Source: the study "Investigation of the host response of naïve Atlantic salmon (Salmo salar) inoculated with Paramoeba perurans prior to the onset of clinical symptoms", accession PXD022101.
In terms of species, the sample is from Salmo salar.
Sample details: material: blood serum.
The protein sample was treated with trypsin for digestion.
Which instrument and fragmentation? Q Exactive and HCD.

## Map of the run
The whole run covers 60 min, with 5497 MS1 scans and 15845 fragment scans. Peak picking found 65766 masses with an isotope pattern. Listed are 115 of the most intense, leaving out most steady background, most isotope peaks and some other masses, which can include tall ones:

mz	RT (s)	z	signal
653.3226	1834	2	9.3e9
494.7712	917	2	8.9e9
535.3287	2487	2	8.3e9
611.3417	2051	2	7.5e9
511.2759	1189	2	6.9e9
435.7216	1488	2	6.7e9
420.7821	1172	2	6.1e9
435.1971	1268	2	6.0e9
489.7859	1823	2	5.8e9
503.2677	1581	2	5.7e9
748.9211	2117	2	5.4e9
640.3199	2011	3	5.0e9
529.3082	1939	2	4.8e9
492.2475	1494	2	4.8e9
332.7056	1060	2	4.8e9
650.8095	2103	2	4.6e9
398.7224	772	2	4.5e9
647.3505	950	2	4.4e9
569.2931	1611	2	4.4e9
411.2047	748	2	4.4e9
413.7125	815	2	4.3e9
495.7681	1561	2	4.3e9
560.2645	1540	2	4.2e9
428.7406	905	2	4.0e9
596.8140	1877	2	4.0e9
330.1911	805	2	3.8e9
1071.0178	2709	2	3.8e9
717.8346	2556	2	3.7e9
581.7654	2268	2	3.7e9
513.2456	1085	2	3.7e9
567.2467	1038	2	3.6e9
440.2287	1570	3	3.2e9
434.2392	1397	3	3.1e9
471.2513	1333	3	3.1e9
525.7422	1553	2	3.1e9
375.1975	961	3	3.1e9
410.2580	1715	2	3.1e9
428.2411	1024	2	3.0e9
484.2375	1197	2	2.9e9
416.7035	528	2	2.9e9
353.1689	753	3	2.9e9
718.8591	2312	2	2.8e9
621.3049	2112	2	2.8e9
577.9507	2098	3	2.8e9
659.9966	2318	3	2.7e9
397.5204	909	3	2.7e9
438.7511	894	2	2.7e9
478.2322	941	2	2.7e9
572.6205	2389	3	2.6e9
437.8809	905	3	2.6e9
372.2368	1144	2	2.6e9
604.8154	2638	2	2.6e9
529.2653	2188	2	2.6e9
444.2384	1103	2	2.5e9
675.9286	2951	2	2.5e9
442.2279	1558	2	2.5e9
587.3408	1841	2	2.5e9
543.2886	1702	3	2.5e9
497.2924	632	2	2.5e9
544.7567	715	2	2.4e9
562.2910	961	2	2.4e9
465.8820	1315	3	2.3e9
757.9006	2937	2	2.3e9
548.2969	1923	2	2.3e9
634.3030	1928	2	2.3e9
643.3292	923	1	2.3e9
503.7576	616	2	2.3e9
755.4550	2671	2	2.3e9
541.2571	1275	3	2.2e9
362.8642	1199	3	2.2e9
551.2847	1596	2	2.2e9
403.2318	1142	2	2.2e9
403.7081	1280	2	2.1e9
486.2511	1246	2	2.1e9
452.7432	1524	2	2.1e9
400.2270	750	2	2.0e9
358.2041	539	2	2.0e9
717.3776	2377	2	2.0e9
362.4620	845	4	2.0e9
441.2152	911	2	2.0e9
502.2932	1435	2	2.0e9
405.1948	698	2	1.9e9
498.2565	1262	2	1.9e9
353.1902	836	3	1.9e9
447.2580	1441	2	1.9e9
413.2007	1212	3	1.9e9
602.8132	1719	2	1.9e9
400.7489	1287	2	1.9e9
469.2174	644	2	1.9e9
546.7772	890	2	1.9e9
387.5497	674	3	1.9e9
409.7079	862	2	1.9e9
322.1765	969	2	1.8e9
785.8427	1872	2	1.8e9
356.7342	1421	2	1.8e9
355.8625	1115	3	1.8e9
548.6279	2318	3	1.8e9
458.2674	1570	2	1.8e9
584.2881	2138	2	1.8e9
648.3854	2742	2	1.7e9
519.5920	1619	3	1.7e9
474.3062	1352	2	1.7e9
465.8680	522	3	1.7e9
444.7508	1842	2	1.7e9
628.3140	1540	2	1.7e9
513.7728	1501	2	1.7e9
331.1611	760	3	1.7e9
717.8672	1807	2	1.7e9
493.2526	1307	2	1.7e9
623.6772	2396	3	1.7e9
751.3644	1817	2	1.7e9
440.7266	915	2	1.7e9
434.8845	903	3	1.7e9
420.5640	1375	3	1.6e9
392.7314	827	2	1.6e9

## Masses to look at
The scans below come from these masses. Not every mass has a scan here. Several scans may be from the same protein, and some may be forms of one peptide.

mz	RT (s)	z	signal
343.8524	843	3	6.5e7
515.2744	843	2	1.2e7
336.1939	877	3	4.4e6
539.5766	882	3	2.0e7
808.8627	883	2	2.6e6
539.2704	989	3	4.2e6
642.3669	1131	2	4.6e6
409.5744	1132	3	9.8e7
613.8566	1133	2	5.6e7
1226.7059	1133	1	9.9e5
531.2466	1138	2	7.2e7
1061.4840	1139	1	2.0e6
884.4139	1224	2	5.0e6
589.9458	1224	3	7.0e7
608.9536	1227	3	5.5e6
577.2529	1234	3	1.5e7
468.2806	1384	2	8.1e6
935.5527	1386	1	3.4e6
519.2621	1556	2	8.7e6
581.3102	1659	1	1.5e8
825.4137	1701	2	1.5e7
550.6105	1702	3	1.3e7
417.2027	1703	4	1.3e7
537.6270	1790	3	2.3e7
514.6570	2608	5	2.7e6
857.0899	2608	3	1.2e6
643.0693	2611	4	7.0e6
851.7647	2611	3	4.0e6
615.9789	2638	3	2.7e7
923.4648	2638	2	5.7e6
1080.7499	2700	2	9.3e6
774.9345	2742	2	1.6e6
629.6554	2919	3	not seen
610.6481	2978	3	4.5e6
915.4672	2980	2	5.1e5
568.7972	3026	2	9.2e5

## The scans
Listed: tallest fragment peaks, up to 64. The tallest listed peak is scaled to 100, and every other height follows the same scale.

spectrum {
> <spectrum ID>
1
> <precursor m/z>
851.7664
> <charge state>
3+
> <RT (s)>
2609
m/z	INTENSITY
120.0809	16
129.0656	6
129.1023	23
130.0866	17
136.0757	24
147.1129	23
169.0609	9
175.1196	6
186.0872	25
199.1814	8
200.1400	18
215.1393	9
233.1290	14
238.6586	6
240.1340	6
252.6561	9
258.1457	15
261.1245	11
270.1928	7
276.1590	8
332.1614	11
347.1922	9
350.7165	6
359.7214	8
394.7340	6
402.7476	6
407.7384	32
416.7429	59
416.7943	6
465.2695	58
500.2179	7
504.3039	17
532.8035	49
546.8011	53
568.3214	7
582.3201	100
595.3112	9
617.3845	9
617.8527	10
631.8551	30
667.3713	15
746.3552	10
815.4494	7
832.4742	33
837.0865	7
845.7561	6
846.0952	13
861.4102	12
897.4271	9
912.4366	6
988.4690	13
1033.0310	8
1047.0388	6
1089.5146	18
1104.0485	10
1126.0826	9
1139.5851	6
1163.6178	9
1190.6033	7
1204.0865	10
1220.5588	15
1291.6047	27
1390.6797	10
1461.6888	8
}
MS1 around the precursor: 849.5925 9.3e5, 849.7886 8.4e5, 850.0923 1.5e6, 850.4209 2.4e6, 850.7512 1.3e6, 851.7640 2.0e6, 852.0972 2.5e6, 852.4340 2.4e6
Assignments: no assignments
Peptide call: unknown

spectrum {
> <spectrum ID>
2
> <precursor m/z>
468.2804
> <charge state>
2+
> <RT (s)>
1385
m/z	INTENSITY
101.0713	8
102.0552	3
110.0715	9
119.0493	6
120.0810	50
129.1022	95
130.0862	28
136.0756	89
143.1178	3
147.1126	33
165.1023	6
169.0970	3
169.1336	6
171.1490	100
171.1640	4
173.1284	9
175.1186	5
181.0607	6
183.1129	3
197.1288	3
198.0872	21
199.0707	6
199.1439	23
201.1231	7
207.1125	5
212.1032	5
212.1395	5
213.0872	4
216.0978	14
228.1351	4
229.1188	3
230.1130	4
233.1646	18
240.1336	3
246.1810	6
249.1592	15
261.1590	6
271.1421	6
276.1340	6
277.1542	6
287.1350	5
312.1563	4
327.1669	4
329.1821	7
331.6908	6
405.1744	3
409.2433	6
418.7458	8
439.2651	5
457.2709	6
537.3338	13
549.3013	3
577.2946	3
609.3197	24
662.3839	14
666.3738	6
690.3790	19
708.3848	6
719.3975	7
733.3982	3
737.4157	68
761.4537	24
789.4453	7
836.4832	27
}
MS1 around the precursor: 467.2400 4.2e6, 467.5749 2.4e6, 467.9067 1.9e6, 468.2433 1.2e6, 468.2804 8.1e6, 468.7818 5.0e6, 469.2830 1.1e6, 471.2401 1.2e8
Assignments: 147.1126 y(1) +K | 246.1810 y(2) +V | 666.3738 y(6) | 737.4157 y(7) +A | 836.4832 y(8) +V | 418.7458 y(8)(2+) | 199.1439 b(2) +VV | 577.2946 b(6) | 690.3790 b(7) +L | 789.4453 b(8) +V | 129.1022 y(1)-H2O | 130.0862 y(1)-NH3 | 171.1490 a(2) | 549.3013 a(6) | 662.3839 a(7) | 761.4537 a(8)
Peptide call: VVAEGVLVK with a sodium ion in place of a proton (+21.982 Da); the site is not settled
Match probability: 90%
Close rivals: none in contention

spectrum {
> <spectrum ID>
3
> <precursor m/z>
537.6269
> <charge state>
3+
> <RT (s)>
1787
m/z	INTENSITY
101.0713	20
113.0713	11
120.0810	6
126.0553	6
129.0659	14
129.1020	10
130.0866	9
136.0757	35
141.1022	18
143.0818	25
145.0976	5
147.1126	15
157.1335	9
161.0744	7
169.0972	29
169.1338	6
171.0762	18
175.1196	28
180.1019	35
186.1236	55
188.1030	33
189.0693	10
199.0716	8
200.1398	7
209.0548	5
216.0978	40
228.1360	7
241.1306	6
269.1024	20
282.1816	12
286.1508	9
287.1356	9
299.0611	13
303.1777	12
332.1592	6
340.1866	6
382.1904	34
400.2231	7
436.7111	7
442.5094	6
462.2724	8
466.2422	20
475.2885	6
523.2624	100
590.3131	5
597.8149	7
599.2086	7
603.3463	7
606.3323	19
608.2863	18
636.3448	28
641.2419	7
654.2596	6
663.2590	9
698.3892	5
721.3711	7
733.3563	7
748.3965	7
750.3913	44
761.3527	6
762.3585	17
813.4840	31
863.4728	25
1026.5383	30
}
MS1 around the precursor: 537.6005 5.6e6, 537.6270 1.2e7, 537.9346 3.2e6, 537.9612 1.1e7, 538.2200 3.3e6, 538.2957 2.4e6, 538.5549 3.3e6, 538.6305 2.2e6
Assignments: 175.1196 y(1) +R | 303.1777 y(2) +Q | 466.2422 y(3) +Y | 523.2624 y(4) +G | 636.3448 y(5) +I | 750.3913 y(6) +N | 863.4728 y(7) +I | 1026.5383 y(8) +Y | 606.3323 y(9)(2+) +K(+57.02) | 698.3892 y(11)(2+) +AI | 216.0978 b(2) +NT | 287.1356 b(3) +A | 400.2231 b(4) +I | 748.3965 b(6) +K(+57.02)Y | 286.1508 y(2)-NH3 | 733.3563 y(6)-NH3 | 597.8149 y(9)-NH3(2+) | 199.0716 b(2)-NH3 | 188.1030 a(2) | 200.1398 internal IN-CO | 228.1360 internal IN | 462.2724 internal IK(+57.02)Y | 101.0713 Q immonium | 136.0757 Y immonium
Peptide call: NTAIK(+57.02)YINIGYQR
Match probability: 90%
Close rivals: none in contention

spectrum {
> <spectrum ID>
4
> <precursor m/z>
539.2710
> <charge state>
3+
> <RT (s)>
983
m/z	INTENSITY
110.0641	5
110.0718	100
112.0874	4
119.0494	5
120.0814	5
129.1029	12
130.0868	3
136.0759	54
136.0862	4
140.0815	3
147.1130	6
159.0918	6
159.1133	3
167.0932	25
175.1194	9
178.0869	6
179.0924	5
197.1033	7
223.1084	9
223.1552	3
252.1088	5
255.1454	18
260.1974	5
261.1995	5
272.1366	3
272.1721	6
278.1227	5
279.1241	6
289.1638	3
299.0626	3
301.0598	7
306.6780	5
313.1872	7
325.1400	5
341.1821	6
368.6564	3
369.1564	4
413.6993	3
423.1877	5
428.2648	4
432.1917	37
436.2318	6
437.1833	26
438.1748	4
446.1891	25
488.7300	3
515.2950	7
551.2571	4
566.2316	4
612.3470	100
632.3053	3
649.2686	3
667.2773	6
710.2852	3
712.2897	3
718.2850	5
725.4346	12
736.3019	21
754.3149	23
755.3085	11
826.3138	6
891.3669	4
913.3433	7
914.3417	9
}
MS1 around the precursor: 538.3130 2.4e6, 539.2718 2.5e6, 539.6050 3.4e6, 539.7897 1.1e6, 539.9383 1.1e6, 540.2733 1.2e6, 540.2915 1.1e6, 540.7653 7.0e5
Assignments: 175.1194 y(1) +R | 272.1721 y(2) +P | 428.2648 y(4) +GV | 515.2950 y(5) +S | 612.3470 y(6) +P | 306.6780 y(6)(2+) | 725.4346 y(7) +I | 252.1088 b(2) +H(+57.02)G | 438.1748 b(4) +GE | 566.2316 b(5) +Q | 667.2773 b(6) +T | 754.3149 b(7) +S | 891.3669 b(8) +H | 446.1891 b(8)(2+) | 551.2571 b(10)(2+) +IP | 255.1454 y(2)-NH3 | 649.2686 b(6)-H2O | 325.1400 b(6)-H2O(2+) | 736.3019 b(7)-H2O | 368.6564 b(7)-H2O(2+) | 437.1833 b(8)-H2O(2+) | 167.0932 a(1) | 341.1821 internal PSGV | 110.0718 H immonium | 112.0874 R-NH3 immonium
Peptide call: H(+57.02)GGEQTSHIPSGVPR
Match probability: 50%
Close rivals: (+57.02)-HGGEQTSHIPSGVPR 20%; something else 30%
The doubt is over which residue is modified.

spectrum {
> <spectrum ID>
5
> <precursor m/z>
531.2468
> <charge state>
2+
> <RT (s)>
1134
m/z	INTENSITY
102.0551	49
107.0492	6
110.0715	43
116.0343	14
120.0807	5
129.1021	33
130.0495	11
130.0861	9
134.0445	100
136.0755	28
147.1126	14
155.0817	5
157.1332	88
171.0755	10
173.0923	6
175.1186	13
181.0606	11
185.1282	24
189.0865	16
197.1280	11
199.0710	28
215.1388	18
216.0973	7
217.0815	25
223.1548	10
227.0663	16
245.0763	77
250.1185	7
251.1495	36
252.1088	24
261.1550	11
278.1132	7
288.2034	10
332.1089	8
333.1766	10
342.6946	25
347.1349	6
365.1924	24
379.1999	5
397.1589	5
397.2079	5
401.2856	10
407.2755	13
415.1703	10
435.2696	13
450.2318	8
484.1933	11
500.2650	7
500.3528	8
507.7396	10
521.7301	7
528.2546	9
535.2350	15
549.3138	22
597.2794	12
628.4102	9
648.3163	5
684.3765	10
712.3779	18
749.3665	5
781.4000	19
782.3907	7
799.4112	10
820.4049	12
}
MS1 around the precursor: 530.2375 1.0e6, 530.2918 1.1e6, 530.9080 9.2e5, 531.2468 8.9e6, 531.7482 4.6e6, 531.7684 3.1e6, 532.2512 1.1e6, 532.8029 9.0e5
Assignments: 134.0445 y(1) +D | 185.1282 b(2) +AI | 435.2696 b(4) +LH | 549.3138 b(5) +N | 712.3779 b(6) +Y | 799.4112 b(7) +S | 116.0343 y(1)-H2O | 245.0763 y(2)-H2O | 332.1089 y(3)-H2O | 781.4000 b(7)-H2O | 157.1332 a(2) | 407.2755 a(4) | 189.0865 internal SE-CO | 199.0710 internal SE-H2O | 217.0815 internal SE | 223.1548 internal LH-CO | 250.1185 internal NY-CO | 251.1495 internal LH | 252.1088 internal HN | 278.1132 internal NY | 365.1924 internal LHN | 415.1703 internal HNY | 528.2546 internal LHNY | 102.0551 E immonium | 110.0715 H immonium | 136.0755 Y immonium
Peptide call: AILHNYSED
Match probability: 99%
Close rivals: none in contention

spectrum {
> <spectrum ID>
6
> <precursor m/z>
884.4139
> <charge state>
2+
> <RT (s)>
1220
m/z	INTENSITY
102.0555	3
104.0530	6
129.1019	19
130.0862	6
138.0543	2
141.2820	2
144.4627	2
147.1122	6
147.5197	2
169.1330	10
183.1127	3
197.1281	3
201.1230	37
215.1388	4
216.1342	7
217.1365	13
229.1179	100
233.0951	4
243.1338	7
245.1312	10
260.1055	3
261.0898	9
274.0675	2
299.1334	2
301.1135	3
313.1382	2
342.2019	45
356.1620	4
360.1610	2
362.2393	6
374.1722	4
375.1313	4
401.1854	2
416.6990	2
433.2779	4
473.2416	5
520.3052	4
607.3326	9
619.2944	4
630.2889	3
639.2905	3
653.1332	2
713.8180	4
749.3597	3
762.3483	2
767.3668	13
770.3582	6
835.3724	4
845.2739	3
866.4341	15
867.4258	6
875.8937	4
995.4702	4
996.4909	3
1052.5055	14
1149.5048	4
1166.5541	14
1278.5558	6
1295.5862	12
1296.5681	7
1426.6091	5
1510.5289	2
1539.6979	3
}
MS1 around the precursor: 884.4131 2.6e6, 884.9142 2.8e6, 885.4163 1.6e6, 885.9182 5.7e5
Assignments: 147.1122 y(1) +K | 362.2393 y(3) +SK | 433.2779 y(4) +A | 520.3052 y(5) +S | 607.3326 y(6) +S | 767.3668 y(7) +C(+57.02) | 866.4341 y(8) +V | 995.4702 y(9) +E | 1052.5055 y(10) +G | 1166.5541 y(11) +N | 1295.5862 y(12) +E | 1426.6091 y(13) +M | 713.8180 y(13)(2+) | 1539.6979 y(14) +L | 770.3582 y(14)(2+) | 229.1179 b(2) +VE | 342.2019 b(3) +L | 473.2416 b(4) +M | 129.1019 y(1)-H2O | 130.0862 y(1)-NH3 | 749.3597 y(7)-H2O | 1149.5048 y(11)-NH3 | 1278.5558 y(12)-NH3 | 639.2905 y(12)-H2O(2+) | 201.1230 a(2) | 875.8937 prec-NH3(2+) | 215.1388 internal EL-CO | 216.1342 internal SK | 217.1365 internal LM-CO | 233.0951 internal ME-CO | 243.1338 internal EL | 245.1312 internal LM | 260.1055 internal VC(+57.02) | 261.0898 internal ME | 301.1135 internal ENG | 356.1620 internal ELM-H2O | 374.1722 internal ELM | 375.1313 internal MEN | 102.0555 E immonium | 104.0530 M immonium
Peptide call: VELMENGEVC(+57.02)SSASKK
Match probability: 99%
Close rivals: none in contention

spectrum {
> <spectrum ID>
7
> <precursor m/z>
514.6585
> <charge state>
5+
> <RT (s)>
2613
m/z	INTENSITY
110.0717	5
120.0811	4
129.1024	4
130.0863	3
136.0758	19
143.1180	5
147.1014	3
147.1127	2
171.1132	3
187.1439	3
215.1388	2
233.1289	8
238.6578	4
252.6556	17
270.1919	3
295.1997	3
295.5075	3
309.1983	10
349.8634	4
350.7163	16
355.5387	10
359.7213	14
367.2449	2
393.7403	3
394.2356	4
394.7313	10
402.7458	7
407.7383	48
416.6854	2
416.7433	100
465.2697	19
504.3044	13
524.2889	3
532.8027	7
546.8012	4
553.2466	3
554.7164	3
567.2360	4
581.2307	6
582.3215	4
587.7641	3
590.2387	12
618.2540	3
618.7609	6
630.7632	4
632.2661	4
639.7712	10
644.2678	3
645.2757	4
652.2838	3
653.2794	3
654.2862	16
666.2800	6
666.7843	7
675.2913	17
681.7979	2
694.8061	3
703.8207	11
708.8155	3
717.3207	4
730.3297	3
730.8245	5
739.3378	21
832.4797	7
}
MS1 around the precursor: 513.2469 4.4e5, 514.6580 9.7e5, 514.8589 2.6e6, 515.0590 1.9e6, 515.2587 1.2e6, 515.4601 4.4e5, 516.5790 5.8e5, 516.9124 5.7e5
Assignments: 147.1127 y(1) +K | 553.2466 y(10)(2+) | 654.2862 y(12)(2+) +AM | 703.8207 y(13)(2+) +V | 739.3378 y(14)(2+) +A | 270.1919 b(2) +RL | 367.2449 b(3) +P | 504.3044 b(4) +H | 252.6556 b(4)(2+) | 309.1983 b(5)(2+) +L | 359.7213 b(6)(2+) +T | 832.4797 b(7) +N | 416.7433 b(7)(2+) | 465.2697 b(8)(2+) +P | 546.8012 b(9)(2+) +Y | 582.3215 b(10)(2+) +A | 129.1024 y(1)-H2O | 130.0863 y(1)-NH3 | 666.2800 y(6)-NH3 | 645.2757 y(12)-H2O(2+) | 730.3297 y(14)-H2O(2+) | 730.8245 y(14)-NH3(2+) | 350.7163 b(6)-H2O(2+) | 407.7383 b(7)-H2O(2+) | 143.1180 internal AV-CO | 171.1132 internal AV | 187.1439 internal LT-CO | 215.1388 internal LT | 110.0717 H immonium | 136.0758 Y immonium
Peptide call: RLPHLTNPYAVAMTSYALANAEK, carrying a potassium ion in place of a proton (+37.956 Da) at an undetermined site
Match probability: 90%
Close rivals: none in contention

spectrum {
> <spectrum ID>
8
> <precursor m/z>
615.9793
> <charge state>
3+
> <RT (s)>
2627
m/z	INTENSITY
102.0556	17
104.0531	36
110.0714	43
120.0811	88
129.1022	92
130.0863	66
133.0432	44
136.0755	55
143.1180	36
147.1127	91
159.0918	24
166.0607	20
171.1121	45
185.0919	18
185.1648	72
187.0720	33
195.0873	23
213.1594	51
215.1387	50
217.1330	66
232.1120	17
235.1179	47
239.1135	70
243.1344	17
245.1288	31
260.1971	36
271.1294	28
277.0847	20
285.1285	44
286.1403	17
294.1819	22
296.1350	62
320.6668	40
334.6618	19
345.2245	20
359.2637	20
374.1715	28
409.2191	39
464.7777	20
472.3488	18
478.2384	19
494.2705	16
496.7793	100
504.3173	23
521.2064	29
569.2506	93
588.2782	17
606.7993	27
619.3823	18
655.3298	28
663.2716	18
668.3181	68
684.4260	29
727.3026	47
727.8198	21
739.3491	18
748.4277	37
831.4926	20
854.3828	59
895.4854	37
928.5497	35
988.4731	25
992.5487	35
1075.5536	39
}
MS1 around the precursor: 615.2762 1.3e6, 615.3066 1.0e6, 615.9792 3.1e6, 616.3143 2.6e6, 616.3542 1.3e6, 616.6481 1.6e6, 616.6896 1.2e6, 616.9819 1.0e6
Assignments: 147.1127 y(1) +K | 260.1971 y(2) +L | 359.2637 y(3) +V | 472.3488 y(4) +I | 619.3823 y(5) +M(+15.99) | 748.4277 y(6) +E | 992.5487 y(8) +PF | 496.7793 y(8)(2+) | 239.1135 b(2) +TH | 296.1350 b(3) +G | 409.2191 b(4) +I | 569.2506 b(5) +C(+57.02) | 285.1285 b(5)(2+) | 668.3181 b(6) +V | 334.6618 b(6)(2+) | 739.3491 b(7) +A | 854.3828 b(8) +D | 129.1022 y(1)-H2O | 130.0863 y(1)-NH3 | 684.4260 y(6)-CH4SO | 831.4926 y(7)-CH4SO | 928.5497 y(8)-CH4SO | 464.7777 y(8)-CH4SO(2+) | 143.1180 internal GI-CO | 171.1121 internal GI | 185.1648 internal IV-CO | 187.0720 internal AD | 195.0873 internal HG | 213.1594 internal IV | 217.1330 internal PF-CO | 245.1288 internal PF | 277.0847 internal EM(+15.99) | 286.1403 internal VAD | 374.1715 internal PFE | 521.2064 internal PFEM(+15.99) | 102.0556 E immonium | 104.0531 M immonium | 110.0714 H immonium | 120.0811 F immonium | 133.0432 C(cam) immonium
Peptide call: THGIC(+57.02)VADPFEM(+15.99)IVLK
Match probability: 99%
Close rivals: none in contention

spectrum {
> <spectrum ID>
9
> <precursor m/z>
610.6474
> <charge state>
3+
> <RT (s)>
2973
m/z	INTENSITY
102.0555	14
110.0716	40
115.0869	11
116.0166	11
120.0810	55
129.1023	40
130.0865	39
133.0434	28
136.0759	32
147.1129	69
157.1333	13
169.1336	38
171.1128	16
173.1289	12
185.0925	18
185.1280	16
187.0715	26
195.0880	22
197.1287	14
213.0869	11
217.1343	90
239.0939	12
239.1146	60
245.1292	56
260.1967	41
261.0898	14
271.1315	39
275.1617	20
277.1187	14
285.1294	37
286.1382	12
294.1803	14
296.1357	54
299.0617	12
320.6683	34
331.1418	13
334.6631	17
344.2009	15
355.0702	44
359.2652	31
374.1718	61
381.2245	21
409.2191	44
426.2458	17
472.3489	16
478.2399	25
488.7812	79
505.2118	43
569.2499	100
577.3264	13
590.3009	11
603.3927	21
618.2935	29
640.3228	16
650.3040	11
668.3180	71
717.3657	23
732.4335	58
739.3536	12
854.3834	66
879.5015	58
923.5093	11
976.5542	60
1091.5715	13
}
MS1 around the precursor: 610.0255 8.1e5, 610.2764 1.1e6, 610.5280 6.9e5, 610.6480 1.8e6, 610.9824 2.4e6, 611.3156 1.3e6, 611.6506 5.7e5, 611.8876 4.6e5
Against scan 8, this peptide measures about 16.00 Da lighter. The peaks in common include scan 8's b(6), b(6)(2+), b(7), b(8), y(1), y(2), y(3) and y(4). Moved by the same mass, divided by the ion's charge: that scan's y(5) to 603.3927, y(6) to 732.4335, y(8) to 976.5542, y(8)(2+) to 488.7812.
Assignments: 147.1129 y(1) +K | 260.1967 y(2) +L | 359.2652 y(3) +V | 472.3489 y(4) +I | 603.3927 y(5) +M | 732.4335 y(6) +E | 879.5015 y(7) +F | 976.5542 y(8) +P | 488.7812 y(8)(2+) | 1091.5715 y(9) +D | 239.1146 b(2) +TH | 296.1357 b(3) +G | 409.2191 b(4) +I | 569.2499 b(5) +C(+57.02) | 285.1294 b(5)(2+) | 668.3180 b(6) +V | 334.6631 b(6)(2+) | 739.3536 b(7) +A | 854.3834 b(8) +D | 129.1023 y(1)-H2O | 130.0865 y(1)-NH3 | 650.3040 b(6)-H2O | 381.2245 a(4) | 640.3228 a(6) | 171.1128 internal GI | 185.0925 internal DP-CO | 187.0715 internal AD | 195.0880 internal HG | 213.0869 internal DP | 217.1343 internal PF-CO | 245.1292 internal PF | 261.0898 internal EM | 277.1187 internal FE | 286.1382 internal VAD | 331.1418 internal GIC(+57.02) | 344.2009 internal MIV | 374.1718 internal PFE | 505.2118 internal PFEM | 618.2935 internal PFEMI | 717.3657 internal PFEMIV | 102.0555 E immonium | 110.0716 H immonium | 120.0810 F immonium | 133.0434 C(cam) immonium
Peptide call: THGIC(+57.02)VADPFEMIVLK
Match probability: 99%
Close rivals: none in contention

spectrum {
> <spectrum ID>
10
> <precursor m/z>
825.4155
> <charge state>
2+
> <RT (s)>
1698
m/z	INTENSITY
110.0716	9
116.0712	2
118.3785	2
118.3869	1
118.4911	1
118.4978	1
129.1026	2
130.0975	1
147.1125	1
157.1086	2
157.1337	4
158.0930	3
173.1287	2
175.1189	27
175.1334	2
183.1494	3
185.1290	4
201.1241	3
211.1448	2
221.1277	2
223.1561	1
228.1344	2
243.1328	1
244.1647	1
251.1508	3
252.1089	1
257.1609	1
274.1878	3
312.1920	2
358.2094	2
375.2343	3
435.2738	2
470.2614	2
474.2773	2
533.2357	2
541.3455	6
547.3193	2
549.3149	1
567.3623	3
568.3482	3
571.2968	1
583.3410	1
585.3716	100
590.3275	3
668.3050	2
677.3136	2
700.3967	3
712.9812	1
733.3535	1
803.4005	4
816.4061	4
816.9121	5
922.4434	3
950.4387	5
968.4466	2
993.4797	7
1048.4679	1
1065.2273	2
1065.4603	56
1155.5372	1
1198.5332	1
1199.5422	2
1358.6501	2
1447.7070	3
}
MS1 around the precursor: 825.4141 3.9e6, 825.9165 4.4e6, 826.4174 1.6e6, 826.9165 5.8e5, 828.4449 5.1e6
Compared with scan 5, this peptide measures about 588.34 Da heavier. Recurring here: scan 5's b(2), b(4) and b(5).
Assignments: 175.1189 y(1) +R | 274.1878 y(2) +V | 375.2343 y(3) +T | 585.3716 y(5) +PI | 700.3967 y(6) +D | 733.3535 y(12)(2+) | 185.1290 b(2) +AI | 435.2738 b(4) +LH | 549.3149 b(5) +N | 950.4387 b(8) +YSE(+21.98) | 1065.4603 b(9) +D | 533.2357 b(9)(2+) | 157.1086 y(1)-H2O | 158.0930 y(1)-NH3 | 257.1609 y(2)-NH3 | 358.2094 y(3)-NH3 | 567.3623 y(5)-H2O | 568.3482 y(5)-NH3 | 1198.5332 y(10)-NH3 | 668.3050 y(11)-NH3(2+) | 1447.7070 y(12)-H2O | 1358.6501 b(12)-H2O | 157.1337 a(2) | 922.4434 a(8) | 816.4061 prec-H2O(2+) | 816.9121 prec-NH3(2+) | 173.1287 internal TV-CO | 183.1494 internal PI-CO | 201.1241 internal TV | 211.1448 internal PI | 223.1561 internal LH-CO | 251.1508 internal LH | 252.1089 internal HN | 312.1920 internal PIT | 110.0716 H immonium | 1199.5422 y(10)-NH3 13C
Peptide call: AILHNYSEDPITVR with a sodium ion in place of a proton (+21.982 Da); the site is not settled
Match probability: 90%
Close rivals: none in contention

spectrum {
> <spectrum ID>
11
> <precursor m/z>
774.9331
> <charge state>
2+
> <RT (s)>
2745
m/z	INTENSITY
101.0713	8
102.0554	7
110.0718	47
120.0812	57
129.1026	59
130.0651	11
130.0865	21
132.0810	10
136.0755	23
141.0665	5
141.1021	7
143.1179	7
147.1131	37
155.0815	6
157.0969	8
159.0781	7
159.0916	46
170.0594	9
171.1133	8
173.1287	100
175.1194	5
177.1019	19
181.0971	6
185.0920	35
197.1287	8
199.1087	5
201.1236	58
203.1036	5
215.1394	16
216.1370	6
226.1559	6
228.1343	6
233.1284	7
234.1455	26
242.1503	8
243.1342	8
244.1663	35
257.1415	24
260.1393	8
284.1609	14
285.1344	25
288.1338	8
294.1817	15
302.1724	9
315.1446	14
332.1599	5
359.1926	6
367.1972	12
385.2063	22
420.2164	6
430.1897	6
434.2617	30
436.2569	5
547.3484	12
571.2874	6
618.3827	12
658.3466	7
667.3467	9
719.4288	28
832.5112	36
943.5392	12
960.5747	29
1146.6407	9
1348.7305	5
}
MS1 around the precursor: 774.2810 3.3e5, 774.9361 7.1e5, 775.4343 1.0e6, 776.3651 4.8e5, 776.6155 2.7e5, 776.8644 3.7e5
Assignments: 147.1131 y(1) +K | 234.1455 y(2) +S | 434.2617 y(4) +SL | 547.3484 y(5) +I | 618.3827 y(6) +A | 719.4288 y(7) +T | 832.5112 y(8) +I | 960.5747 y(9) +Q | 1146.6407 y(10) +W | 1348.7305 y(12) +TT | 201.1236 b(2) +SI | 302.1724 b(3) +T | 129.1026 y(1)-H2O | 130.0865 y(1)-NH3 | 216.1370 y(2)-H2O | 943.5392 y(9)-NH3 | 284.1609 b(3)-H2O | 385.2063 b(4)-H2O | 571.2874 b(5)-H2O | 173.1287 a(2) | 185.0920 internal TT-H2O | 197.1287 internal IT-H2O | 203.1036 internal TT | 215.1394 internal IT | 242.1503 internal QI | 260.1393 internal TW-CO | 288.1338 internal TW | 315.1446 internal WQ | 101.0713 Q immonium | 159.0916 W immonium
Peptide call: SITTWQITAISLSK
Match probability: 99%
Close rivals: none in contention

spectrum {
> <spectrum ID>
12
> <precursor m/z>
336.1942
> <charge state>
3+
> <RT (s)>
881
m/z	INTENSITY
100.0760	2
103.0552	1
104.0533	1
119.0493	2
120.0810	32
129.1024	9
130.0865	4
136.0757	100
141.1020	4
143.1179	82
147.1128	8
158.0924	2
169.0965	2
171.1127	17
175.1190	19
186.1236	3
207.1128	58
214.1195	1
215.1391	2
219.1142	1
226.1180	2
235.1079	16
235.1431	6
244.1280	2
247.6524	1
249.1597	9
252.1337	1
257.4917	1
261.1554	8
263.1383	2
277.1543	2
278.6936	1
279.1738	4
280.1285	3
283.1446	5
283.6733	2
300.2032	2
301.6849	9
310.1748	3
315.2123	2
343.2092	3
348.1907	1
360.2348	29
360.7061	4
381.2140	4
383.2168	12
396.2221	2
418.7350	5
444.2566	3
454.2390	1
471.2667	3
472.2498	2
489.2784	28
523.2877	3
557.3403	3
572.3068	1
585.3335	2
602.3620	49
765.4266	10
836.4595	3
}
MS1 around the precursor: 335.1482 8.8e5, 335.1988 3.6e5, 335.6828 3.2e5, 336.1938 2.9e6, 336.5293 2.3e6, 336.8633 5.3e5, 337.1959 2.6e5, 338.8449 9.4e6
Assignments: 175.1190 y(1) +R | 360.2348 y(2) +K(+57.02) | 489.2784 y(3) +E | 602.3620 y(4) +L | 301.6849 y(4)(2+) | 765.4266 y(5) +Y | 383.2168 y(5)(2+) | 836.4595 y(6) +A | 418.7350 y(6)(2+) | 171.1127 b(2) +AV | 158.0924 y(1)-NH3 | 343.2092 y(2)-NH3 | 471.2667 y(3)-H2O | 472.2498 y(3)-NH3 | 585.3335 y(4)-NH3 | 143.1179 a(2) | 207.1128 internal AY-CO | 235.1079 internal AY | 249.1597 internal YL-CO | 277.1543 internal YL | 348.1907 internal AYL | 136.0757 Y immonium
Peptide call: AVAYLEK(+57.02)R
Match probability: 75%
Close rivals: something else 25%

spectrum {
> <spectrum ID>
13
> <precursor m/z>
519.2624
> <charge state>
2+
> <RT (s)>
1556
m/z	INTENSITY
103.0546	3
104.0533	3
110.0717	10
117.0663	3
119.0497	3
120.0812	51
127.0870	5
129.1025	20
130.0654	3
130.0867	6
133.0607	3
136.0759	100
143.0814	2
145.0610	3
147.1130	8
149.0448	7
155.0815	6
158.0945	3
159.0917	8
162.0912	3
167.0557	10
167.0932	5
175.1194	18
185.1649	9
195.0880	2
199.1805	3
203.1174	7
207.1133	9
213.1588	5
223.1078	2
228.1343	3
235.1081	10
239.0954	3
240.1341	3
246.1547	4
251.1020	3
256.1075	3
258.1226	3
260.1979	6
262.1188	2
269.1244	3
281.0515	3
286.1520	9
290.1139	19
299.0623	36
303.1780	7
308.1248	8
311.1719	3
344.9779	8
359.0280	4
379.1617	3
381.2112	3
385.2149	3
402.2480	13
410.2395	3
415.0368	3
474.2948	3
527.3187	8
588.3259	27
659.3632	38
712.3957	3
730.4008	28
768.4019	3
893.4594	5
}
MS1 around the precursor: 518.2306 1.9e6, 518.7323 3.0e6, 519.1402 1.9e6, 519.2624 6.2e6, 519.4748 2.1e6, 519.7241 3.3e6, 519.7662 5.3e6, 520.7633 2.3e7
Assignments: 175.1194 y(1) +R | 303.1780 y(2) +Q | 402.2480 y(3) +V | 588.3259 y(4) +W | 659.3632 y(5) +A | 730.4008 y(6) +A | 893.4594 y(7) +Y | 145.0610 b(2) +GS | 308.1248 b(3) +Y | 379.1617 b(4) +A | 158.0945 y(1)-NH3 | 286.1520 y(2)-NH3 | 290.1139 b(3)-H2O | 117.0663 a(2) | 143.0814 internal AA | 207.1133 internal YA-CO | 223.1078 internal SY-CO | 228.1343 internal VQ | 235.1081 internal YA | 251.1020 internal SY | 258.1226 internal AW | 136.0759 Y immonium | 159.0917 W immonium
Peptide call: GSYAAWVQR
Match probability: 99%
Close rivals: none in contention

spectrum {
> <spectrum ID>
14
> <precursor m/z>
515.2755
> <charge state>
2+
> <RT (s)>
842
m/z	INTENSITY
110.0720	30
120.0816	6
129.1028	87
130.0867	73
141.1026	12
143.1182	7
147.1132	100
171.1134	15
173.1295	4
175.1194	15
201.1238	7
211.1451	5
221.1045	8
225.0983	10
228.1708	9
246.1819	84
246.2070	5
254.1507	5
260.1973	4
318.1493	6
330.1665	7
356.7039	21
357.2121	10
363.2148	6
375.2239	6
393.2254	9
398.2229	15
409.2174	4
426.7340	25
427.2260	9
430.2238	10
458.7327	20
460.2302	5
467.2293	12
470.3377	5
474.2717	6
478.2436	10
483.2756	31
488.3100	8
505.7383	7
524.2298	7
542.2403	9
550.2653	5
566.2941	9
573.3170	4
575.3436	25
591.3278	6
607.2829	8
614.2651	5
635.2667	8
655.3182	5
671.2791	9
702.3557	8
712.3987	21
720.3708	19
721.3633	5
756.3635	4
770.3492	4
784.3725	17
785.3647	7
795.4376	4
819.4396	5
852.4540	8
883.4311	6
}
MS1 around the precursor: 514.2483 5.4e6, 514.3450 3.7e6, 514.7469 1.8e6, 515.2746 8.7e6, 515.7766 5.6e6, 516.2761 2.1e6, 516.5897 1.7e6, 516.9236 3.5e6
Assignments: 147.1132 y(1) +K | 246.1819 y(2) +V | 375.2239 y(3) +E | 488.3100 y(4) +I | 575.3436 y(5) +S | 712.3987 y(6) +H | 356.7039 y(6)(2+) | 430.2238 y(7)(2+) +M(+15.99) | 458.7327 y(8)(2+) +G | 171.1134 b(2) +LG | 318.1493 b(3) +M(+15.99) | 542.2403 b(5) +HS | 655.3182 b(6) +I | 784.3725 b(7) +E | 883.4311 b(8) +V | 129.1028 y(1)-H2O | 130.0867 y(1)-NH3 | 228.1708 y(2)-H2O | 357.2121 y(3)-H2O | 795.4376 y(7)-CH4SO | 398.2229 y(7)-CH4SO(2+) | 852.4540 y(8)-CH4SO | 426.7340 y(8)-CH4SO(2+) | 254.1507 b(3)-CH4SO | 478.2436 b(5)-CH4SO | 524.2298 b(5)-H2O | 591.3278 b(6)-CH4SO | 720.3708 b(7)-CH4SO | 819.4396 b(8)-CH4SO | 143.1182 a(2) | 483.2756 prec-CH4SO(2+) | 173.1295 internal SI-CO | 201.1238 internal SI | 225.0983 internal HS | 330.1665 internal SIE | 467.2293 internal HSIE | 110.0720 H immonium
Peptide call: LGM(+15.99)HSIEVK
Match probability: 99%
Close rivals: none in contention

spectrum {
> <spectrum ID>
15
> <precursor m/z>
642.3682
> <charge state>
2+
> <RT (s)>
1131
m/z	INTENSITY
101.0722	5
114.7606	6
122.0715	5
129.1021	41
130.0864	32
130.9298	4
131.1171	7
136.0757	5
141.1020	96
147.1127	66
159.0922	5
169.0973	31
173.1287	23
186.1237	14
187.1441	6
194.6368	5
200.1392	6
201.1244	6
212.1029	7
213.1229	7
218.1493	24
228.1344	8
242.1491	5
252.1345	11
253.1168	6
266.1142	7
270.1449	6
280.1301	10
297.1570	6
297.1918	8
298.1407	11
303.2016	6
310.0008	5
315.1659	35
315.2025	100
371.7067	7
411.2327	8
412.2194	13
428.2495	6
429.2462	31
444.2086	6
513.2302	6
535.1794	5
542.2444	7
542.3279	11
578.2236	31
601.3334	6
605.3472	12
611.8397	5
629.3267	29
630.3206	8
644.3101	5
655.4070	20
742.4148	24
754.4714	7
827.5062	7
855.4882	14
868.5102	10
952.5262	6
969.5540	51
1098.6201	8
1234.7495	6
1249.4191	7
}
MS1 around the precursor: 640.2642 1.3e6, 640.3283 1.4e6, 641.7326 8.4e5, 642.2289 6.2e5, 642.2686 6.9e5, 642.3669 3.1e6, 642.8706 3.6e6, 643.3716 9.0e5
Assignments: 147.1127 y(1) +K | 218.1493 y(2) +A | 315.2025 y(3) +P | 429.2462 y(4) +N | 542.3279 y(5) +L | 655.4070 y(6) +L | 754.4714 y(7) +V | 868.5102 y(8) +N | 1098.6201 y(10) +ET | 186.1237 b(1) +(+57.02)-K | 315.1659 b(2) +E | 629.3267 b(5) +TNV | 742.4148 b(6) +L | 371.7067 b(6)(2+) | 855.4882 b(7) +L | 428.2495 b(7)(2+) | 969.5540 b(8) +N | 129.1021 y(1)-H2O | 130.0864 y(1)-NH3 | 200.1392 y(2)-H2O | 201.1244 y(2)-NH3 | 297.1918 y(3)-H2O | 411.2327 y(4)-H2O | 412.2194 y(4)-NH3 | 297.1570 b(2)-H2O | 298.1407 b(2)-NH3 | 513.2302 b(4)-NH3 | 952.5262 b(8)-NH3 | 601.3334 a(5) | 141.1020 internal PA-CO | 169.0973 internal PA | 212.1029 internal NP | 228.1344 internal LN | 444.2086 internal ETNV
Peptide call: (+57.02)-KETNVLLNPAK
Match probability: 70%
Close rivals: K(+57.02)ETNVLLNPAK 20%
The doubt is over which residue is modified.

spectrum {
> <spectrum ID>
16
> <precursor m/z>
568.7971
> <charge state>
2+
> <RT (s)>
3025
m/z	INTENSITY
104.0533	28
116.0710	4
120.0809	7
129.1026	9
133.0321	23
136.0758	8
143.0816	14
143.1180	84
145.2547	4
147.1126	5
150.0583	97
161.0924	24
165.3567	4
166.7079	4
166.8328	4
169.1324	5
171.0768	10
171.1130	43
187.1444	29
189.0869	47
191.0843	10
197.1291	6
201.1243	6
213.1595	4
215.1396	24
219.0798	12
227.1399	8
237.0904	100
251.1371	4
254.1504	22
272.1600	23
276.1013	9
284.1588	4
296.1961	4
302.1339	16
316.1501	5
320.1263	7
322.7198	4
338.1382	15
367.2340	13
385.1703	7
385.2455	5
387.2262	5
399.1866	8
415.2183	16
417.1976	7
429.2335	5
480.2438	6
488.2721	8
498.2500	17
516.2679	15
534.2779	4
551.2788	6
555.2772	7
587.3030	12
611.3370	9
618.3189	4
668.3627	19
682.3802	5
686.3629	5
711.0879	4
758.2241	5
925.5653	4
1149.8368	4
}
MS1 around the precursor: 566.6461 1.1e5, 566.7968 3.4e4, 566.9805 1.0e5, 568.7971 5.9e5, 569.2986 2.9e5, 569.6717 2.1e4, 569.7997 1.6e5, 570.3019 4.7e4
Assignments: 150.0583 y(1) +M | 237.0904 y(2) +S | 338.1382 y(3) +T | 171.1130 b(2) +AV | 272.1600 b(3) +T | 385.2455 b(4) +I | 587.3030 b(6) +SD | 219.0798 y(2)-H2O | 320.1263 y(3)-H2O | 254.1504 b(3)-H2O | 367.2340 b(4)-H2O | 668.3627 b(7)-H2O | 143.1180 a(2) | 161.0924 internal TS-CO | 171.0768 internal TS-H2O | 187.1444 internal TI-CO | 189.0869 internal TS | 197.1291 internal TI-H2O | 201.1243 internal VT | 213.1595 internal VI | 215.1396 internal TI | 302.1339 internal SDV | 316.1501 internal ISD | 415.2183 internal ISDV | 417.1976 internal TISD | 429.2335 internal DVIT | 104.0533 M immonium
Peptide call: AVTISDVITSM
Match probability: 99%
Close rivals: none in contention

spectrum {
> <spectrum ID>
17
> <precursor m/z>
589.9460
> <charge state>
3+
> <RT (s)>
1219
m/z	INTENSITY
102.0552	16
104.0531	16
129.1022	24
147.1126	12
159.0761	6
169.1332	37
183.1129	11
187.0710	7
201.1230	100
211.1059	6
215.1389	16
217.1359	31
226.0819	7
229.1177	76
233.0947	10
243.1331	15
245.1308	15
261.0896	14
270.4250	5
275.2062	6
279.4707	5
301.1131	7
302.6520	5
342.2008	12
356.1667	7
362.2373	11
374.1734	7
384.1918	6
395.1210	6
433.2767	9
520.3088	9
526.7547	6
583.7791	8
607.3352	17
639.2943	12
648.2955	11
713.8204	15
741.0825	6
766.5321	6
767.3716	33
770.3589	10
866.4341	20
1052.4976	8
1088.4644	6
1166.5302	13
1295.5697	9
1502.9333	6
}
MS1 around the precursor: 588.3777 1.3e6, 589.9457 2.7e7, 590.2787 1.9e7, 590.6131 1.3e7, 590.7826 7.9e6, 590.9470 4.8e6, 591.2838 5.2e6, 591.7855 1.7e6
The same neutral mass as scan 6, at another charge and at about the same time. Shared peaks include scan 6's y(6), y(7), y(8), y(10), y(11), y(12), y(13)(2+) and y(14)(2+).
Assignments: 147.1126 y(1) +K | 275.2062 y(2) +K | 362.2373 y(3) +S | 433.2767 y(4) +A | 520.3088 y(5) +S | 607.3352 y(6) +S | 767.3716 y(7) +C(+57.02) | 384.1918 y(7)(2+) | 866.4341 y(8) +V | 1052.4976 y(10) +GE | 526.7547 y(10)(2+) | 1166.5302 y(11) +N | 583.7791 y(11)(2+) | 1295.5697 y(12) +E | 648.2955 y(12)(2+) | 713.8204 y(13)(2+) +M | 770.3589 y(14)(2+) +L | 229.1177 b(2) +VE | 342.2008 b(3) +L | 129.1022 y(1)-H2O | 639.2943 y(12)-H2O(2+) | 211.1059 b(2)-H2O | 201.1230 a(2) | 159.0761 internal SA | 187.0710 internal GE | 215.1389 internal EL-CO | 217.1359 internal LM-CO | 233.0947 internal ME-CO | 243.1331 internal EL | 245.1308 internal LM | 261.0896 internal ME | 301.1131 internal ENG | 374.1734 internal ELM | 102.0552 E immonium | 104.0531 M immonium
Peptide call: VELMENGEVC(+57.02)SSASKK
Match probability: 99%
Close rivals: none in contention

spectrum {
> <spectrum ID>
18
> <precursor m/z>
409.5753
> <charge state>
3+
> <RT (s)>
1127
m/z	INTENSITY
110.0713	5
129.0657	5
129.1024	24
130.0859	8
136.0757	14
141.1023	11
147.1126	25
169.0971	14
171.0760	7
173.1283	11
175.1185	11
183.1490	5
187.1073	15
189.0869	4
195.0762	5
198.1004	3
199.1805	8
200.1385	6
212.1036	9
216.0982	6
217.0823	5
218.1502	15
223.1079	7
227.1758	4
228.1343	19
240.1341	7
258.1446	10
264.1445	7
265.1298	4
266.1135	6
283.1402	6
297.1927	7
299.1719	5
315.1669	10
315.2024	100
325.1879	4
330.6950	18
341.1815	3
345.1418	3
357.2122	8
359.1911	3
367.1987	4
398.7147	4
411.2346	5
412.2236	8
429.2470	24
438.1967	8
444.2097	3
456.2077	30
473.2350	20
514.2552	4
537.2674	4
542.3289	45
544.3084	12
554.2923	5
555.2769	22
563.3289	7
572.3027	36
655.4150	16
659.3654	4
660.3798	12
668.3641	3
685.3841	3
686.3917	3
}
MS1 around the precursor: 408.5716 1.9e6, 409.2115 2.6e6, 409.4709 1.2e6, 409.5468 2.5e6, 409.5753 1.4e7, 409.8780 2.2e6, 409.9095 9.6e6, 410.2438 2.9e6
Assignments: 147.1126 y(1) +K | 218.1502 y(2) +A | 315.2024 y(3) +P | 429.2470 y(4) +N | 542.3289 y(5) +L | 655.4150 y(6) +L | 258.1446 b(2) +KE | 359.1911 b(3) +T | 473.2350 b(4) +N | 572.3027 b(5) +V | 685.3841 b(6) +L | 129.1024 y(1)-H2O | 130.0859 y(1)-NH3 | 200.1385 y(2)-H2O | 297.1927 y(3)-H2O | 411.2346 y(4)-H2O | 240.1341 b(2)-H2O | 341.1815 b(3)-H2O | 456.2077 b(4)-NH3 | 554.2923 b(5)-H2O | 555.2769 b(5)-NH3 | 668.3641 b(6)-NH3 | 544.3084 a(5) | 141.1023 internal PA-CO | 169.0971 internal PA | 199.1805 internal LL-CO | 212.1036 internal NP | 216.0982 internal TN | 227.1758 internal LL | 228.1343 internal LN | 283.1402 internal NPA | 315.1669 internal TNV | 325.1879 internal LNP | 345.1418 internal ETN | 444.2097 internal ETNV
Peptide call: KETNVLLNPAK
Match probability: 99%
Close rivals: none in contention

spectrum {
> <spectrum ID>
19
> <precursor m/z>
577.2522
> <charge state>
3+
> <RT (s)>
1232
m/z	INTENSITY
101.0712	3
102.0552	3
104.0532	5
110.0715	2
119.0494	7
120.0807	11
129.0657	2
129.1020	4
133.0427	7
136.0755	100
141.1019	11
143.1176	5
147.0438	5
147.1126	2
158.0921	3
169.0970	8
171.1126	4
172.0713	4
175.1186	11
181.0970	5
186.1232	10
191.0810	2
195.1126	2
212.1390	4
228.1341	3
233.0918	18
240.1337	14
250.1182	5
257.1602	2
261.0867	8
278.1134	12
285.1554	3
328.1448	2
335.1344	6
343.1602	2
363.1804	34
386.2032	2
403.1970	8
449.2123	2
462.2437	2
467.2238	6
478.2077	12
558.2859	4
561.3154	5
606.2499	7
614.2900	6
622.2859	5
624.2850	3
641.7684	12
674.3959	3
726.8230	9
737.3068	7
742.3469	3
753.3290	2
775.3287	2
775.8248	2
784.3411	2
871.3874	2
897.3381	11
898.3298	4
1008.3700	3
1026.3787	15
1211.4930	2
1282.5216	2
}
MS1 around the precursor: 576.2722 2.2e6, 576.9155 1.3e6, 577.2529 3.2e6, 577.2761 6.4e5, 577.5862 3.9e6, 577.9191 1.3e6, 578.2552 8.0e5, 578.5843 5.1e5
Assignments: 175.1186 y(1) +R | 363.1804 y(3) +GM | 478.2077 y(4) +D | 737.3068 y(6) +C(+57.02)V | 897.3381 y(7) +C(+57.02) | 1026.3787 y(8) +E | 1211.4930 y(9) +K(+57.02) | 606.2499 y(9)(2+) | 1282.5216 y(10) +A | 641.7684 y(10)(2+) | 726.8230 y(12)(2+) +GL | 278.1134 b(2) +YN | 335.1344 b(3) +G | 158.0921 y(1)-NH3 | 1008.3700 y(8)-H2O | 775.3287 y(13)-NH3(2+) | 261.0867 b(2)-NH3 | 250.1182 a(2) | 143.1176 internal GL-CO | 171.1126 internal GL | 172.0713 internal NG | 257.1602 internal AK(+57.02) | 285.1554 internal NGL | 386.2032 internal AK(+57.02)E | 102.0552 E immonium | 104.0532 M immonium | 133.0427 C(cam) immonium | 136.0755 Y immonium | 775.8248 y(13)-NH3(2+) 13C
Peptide call: YNGLAK(+57.02)EC(+57.02)C(+57.02)VDGMR
Match probability: 90%
Close rivals: none in contention

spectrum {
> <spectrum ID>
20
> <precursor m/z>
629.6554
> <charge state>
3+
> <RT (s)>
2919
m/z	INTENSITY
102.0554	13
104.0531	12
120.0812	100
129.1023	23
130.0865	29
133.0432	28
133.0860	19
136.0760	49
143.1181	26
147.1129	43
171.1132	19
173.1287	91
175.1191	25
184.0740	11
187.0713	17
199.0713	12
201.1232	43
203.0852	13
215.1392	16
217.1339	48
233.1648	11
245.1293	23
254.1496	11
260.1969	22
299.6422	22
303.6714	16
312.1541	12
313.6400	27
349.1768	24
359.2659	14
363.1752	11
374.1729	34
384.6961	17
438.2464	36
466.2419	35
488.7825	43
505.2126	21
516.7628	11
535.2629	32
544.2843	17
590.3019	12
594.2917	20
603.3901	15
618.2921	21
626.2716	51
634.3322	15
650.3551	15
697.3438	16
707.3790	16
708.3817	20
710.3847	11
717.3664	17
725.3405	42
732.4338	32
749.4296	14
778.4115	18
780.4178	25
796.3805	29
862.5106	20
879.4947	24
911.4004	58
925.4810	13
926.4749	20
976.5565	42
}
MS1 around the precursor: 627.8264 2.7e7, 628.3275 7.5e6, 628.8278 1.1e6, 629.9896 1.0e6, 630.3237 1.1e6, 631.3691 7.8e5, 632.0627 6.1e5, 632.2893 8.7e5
Assignments: 147.1129 y(1) +K | 260.1969 y(2) +L | 359.2659 y(3) +V | 603.3901 y(5) +MI | 732.4338 y(6) +E | 879.4947 y(7) +F | 976.5565 y(8) +P | 488.7825 y(8)(2+) | 466.2419 b(4) | 626.2716 b(5) +C(+57.02) | 313.6400 b(5)(2+) | 725.3405 b(6) +V | 363.1752 b(6)(2+) | 796.3805 b(7) +A | 911.4004 b(8) +D | 129.1023 y(1)-H2O | 130.0865 y(1)-NH3 | 438.2464 a(4) | 697.3438 a(6) | 374.1729 internal PFE | 505.2126 internal PFEM | 618.2921 internal PFEMI | 717.3664 internal PFEMIV | 102.0554 E immonium | 104.0531 M immonium | 120.0812 F immonium | 133.0432 C(cam) immonium
Peptide call: TH(+57.02)GIC(+57.02)VADPFEMIVLK
Match probability: 50%
Close rivals: (+57.02)-THGIC(+57.02)VADPFEMIVLK 20%; something else 30%
The doubt is over which residue is modified.

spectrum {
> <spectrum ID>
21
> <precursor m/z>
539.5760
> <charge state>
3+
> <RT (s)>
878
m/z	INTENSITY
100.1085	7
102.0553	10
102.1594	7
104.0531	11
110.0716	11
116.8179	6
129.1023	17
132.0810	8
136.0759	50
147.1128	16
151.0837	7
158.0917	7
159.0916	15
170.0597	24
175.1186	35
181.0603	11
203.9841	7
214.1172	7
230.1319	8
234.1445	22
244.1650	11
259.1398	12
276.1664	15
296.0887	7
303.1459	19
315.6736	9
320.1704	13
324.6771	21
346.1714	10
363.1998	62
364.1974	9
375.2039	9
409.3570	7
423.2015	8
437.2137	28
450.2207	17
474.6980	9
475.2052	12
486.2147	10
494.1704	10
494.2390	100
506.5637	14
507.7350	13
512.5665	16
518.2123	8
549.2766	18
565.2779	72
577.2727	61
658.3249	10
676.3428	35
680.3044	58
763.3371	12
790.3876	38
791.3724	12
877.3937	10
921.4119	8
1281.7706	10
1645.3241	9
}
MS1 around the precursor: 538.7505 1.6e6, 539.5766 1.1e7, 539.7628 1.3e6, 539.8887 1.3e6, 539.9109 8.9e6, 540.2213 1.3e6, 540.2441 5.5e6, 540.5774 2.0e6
Assignments: 175.1186 y(1) +R | 276.1664 y(2) +T | 363.1998 y(3) +S | 494.2390 y(4) +M | 565.2779 y(5) +A | 680.3044 y(6) +D | 320.1704 b(2) +YR | 577.2727 b(4) +QE | 676.3428 b(5) +V | 790.3876 b(6) +N | 158.0917 y(1)-NH3 | 259.1398 y(2)-NH3 | 346.1714 y(3)-NH3 | 763.3371 y(7)-CH4SO | 303.1459 b(2)-NH3 | 658.3249 b(5)-H2O | 518.2123 b(8)-NH3(2+) | 549.2766 a(4) | 214.1172 internal VN | 102.0553 E immonium | 104.0531 M immonium | 136.0759 Y immonium
Peptide call: YRQEVNM(+15.99)DAMSTR
Match probability: 99%
Close rivals: none in contention

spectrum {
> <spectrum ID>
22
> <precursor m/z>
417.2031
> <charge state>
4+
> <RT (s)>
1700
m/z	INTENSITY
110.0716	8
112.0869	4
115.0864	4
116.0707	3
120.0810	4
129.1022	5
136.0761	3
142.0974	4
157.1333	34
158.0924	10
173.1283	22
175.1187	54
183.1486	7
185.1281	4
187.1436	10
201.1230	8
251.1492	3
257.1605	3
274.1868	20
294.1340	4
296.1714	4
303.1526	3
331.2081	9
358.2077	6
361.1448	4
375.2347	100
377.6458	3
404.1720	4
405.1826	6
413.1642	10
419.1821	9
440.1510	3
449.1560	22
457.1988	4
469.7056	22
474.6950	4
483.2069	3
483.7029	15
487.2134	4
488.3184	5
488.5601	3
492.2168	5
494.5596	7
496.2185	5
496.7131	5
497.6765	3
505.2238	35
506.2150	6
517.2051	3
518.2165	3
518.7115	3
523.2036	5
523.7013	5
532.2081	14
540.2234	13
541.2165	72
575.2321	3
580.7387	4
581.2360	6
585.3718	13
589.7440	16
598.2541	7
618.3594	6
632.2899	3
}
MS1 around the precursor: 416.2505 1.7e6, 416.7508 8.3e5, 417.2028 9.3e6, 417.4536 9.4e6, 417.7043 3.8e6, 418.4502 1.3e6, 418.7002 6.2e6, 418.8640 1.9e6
Assignments: no assignments
Peptide call: none found

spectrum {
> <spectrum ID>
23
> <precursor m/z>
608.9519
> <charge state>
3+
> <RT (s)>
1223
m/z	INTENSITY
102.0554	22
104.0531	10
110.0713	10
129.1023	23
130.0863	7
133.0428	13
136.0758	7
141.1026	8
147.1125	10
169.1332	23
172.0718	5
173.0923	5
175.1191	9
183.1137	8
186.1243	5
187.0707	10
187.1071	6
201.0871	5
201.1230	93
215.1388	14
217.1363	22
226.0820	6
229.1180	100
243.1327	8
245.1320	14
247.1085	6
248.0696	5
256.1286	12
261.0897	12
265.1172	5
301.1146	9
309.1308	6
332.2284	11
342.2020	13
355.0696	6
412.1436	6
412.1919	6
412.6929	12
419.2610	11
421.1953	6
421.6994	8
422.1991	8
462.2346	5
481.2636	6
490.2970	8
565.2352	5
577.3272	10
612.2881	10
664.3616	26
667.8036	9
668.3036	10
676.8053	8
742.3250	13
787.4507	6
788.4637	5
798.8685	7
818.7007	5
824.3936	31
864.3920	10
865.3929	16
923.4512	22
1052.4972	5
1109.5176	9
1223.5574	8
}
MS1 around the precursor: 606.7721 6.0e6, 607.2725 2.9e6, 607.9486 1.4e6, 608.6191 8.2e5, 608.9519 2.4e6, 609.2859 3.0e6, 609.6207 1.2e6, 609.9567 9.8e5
Compared with scan 17, the neutral mass is about 57.02 Da heavier. Shared peaks include that scan's b(2), b(3) and y(1). Moved by the same mass: that scan's y(2) to 332.2284, y(3) to 419.2610, y(4) to 490.2970, y(5) to 577.3272, y(6) to 664.3616.
Assignments: 147.1125 y(1) +K | 332.2284 y(2) +K(+57.02) | 419.2610 y(3) +S | 490.2970 y(4) +A | 577.3272 y(5) +S | 664.3616 y(6) +S | 824.3936 y(7) +C(+57.02) | 412.6929 y(7)(2+) | 923.4512 y(8) +V | 462.2346 y(8)(2+) | 1052.4972 y(9) +E | 1109.5176 y(10) +G | 1223.5574 y(11) +N | 612.2881 y(11)(2+) | 676.8053 y(12)(2+) +E | 742.3250 y(13)(2+) +M | 798.8685 y(14)(2+) +L | 229.1180 b(2) +VE | 342.2020 b(3) +L | 129.1023 y(1)-H2O | 130.0863 y(1)-NH3 | 667.8036 y(12)-H2O(2+) | 668.3036 y(12)-NH3(2+) | 201.1230 a(2) | 172.0718 internal NG | 187.0707 internal GE | 215.1388 internal EL-CO | 217.1363 internal LM-CO | 243.1327 internal EL | 245.1320 internal LM | 248.0696 internal C(+57.02)S | 261.0897 internal ME | 301.1146 internal ENG | 102.0554 E immonium | 104.0531 M immonium | 133.0428 C(cam) immonium
Peptide call: VELMENGEVC(+57.02)SSASK(+57.02)K
Match probability: 90%
Close rivals: none in contention

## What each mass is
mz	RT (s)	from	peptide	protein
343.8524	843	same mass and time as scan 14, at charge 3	LGM(+15.99)HSIEVK	Complement C3 (A0A1S3QRL5)
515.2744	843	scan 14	LGM(+15.99)HSIEVK	Complement C3 (A0A1S3QRL5)
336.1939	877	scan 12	AVAYLEK(+57.02)R (uncertain)	Complement C3 (A0A1S3QRL5), if the peptide is right
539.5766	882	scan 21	YRQEVNM(+15.99)DAMSTR	Complement C3 (A0A1S3QRL5)
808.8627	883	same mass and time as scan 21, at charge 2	YRQEVNM(+15.99)DAMSTR	Complement C3 (A0A1S3QRL5)
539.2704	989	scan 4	H(+57.02)GGEQTSHIPSGVPR (uncertain)	Complement C3 (A0A1S3QRL5), if the peptide is right
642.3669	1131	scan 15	(+57.02)-KETNVLLNPAK (site uncertain)	Complement C3 (A0A1S3QRL5)
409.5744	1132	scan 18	KETNVLLNPAK	Complement C3 (A0A1S3QRL5)
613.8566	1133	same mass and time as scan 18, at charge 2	KETNVLLNPAK	Complement C3 (A0A1S3QRL5)
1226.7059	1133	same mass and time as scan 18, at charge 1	KETNVLLNPAK	Complement C3 (A0A1S3QRL5)
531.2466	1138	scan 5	AILHNYSED	Complement C3 (A0A1S3QRL5)
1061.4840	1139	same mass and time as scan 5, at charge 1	AILHNYSED	Complement C3 (A0A1S3QRL5)
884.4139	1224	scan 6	VELMENGEVC(+57.02)SSASKK	Complement C3 (A0A1S3QRL5)
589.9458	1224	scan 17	VELMENGEVC(+57.02)SSASKK	Complement C3 (A0A1S3QRL5)
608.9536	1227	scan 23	VELMENGEVC(+57.02)SSASK(+57.02)K	Complement C3 (A0A1S3QRL5)
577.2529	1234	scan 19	YNGLAK(+57.02)EC(+57.02)C(+57.02)VDGMR	Complement C3 (A0A1S3QRL5)
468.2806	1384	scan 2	VVAEGVLVK + a sodium ion in place of a proton (+21.982 Da) (site open)	Complement C3 (A0A1S3QRL5)
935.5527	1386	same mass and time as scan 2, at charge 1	VVAEGVLVK with a sodium ion in place of a proton (+21.982 Da); the site is not settled	Complement C3 (A0A1S3QRL5)
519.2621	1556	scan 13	GSYAAWVQR	Complement C3 (A0A1S3QRL5)
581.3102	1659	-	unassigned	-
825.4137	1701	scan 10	AILHNYSEDPITVR + a sodium ion in place of a proton (+21.982 Da) (site open)	Complement C3 (A0A1S3QRL5)
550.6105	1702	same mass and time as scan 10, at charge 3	AILHNYSEDPITVR, carrying a sodium ion in place of a proton (+21.982 Da) at an undetermined site	Complement C3 (A0A1S3QRL5)
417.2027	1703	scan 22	unassigned	-
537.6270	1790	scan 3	NTAIK(+57.02)YINIGYQR	Complement C3 (A0A1S3QRL5)
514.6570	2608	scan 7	RLPHLTNPYAVAMTSYALANAEK with a potassium ion in place of a proton (+37.956 Da); the site is not settled	Complement C3 (A0A1S3QRL5)
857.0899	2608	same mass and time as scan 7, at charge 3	RLPHLTNPYAVAMTSYALANAEK with a potassium ion in place of a proton (+37.956 Da) (unlocalised)	Complement C3 (A0A1S3QRL5)
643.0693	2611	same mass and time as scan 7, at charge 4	RLPHLTNPYAVAMTSYALANAEK + a potassium ion in place of a proton (+37.956 Da) (site open)	Complement C3 (A0A1S3QRL5)
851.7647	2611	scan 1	unassigned	-
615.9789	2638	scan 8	THGIC(+57.02)VADPFEM(+15.99)IVLK	Complement C3 (A0A1S3QRL5)
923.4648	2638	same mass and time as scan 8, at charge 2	THGIC(+57.02)VADPFEM(+15.99)IVLK	Complement C3 (A0A1S3QRL5)
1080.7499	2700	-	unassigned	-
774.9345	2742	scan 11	SITTWQITAISLSK	Complement C3 (A0A1S3QRL5)
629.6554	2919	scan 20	TH(+57.02)GIC(+57.02)VADPFEMIVLK (only a guess)	Complement C3 (A0A1S3QRL5), if the peptide is right
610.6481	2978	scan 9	THGIC(+57.02)VADPFEMIVLK	Complement C3 (A0A1S3QRL5)
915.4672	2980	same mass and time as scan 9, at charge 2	THGIC(+57.02)VADPFEMIVLK	Complement C3 (A0A1S3QRL5)
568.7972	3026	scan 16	AVTISDVITSM	Complement C3 (A0A1S3QRL5)

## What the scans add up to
- Scans 2, 3, 5, 6, 7, 8, 9, 10, 11, 13, 14, 15, 16, 17, 18, 19, 21 and 23: 14 peptides of Complement C3 (LOC106595495, A0A1S3QRL5). These scans cover residues 672-682, 686-699, 803-832, 854-883, 886-898, 909-917, 935-954, 1045-1057, 1066-1074 and 1180-1202 of its 1664 residues. Scans 4, 12 and 20 may belong here too.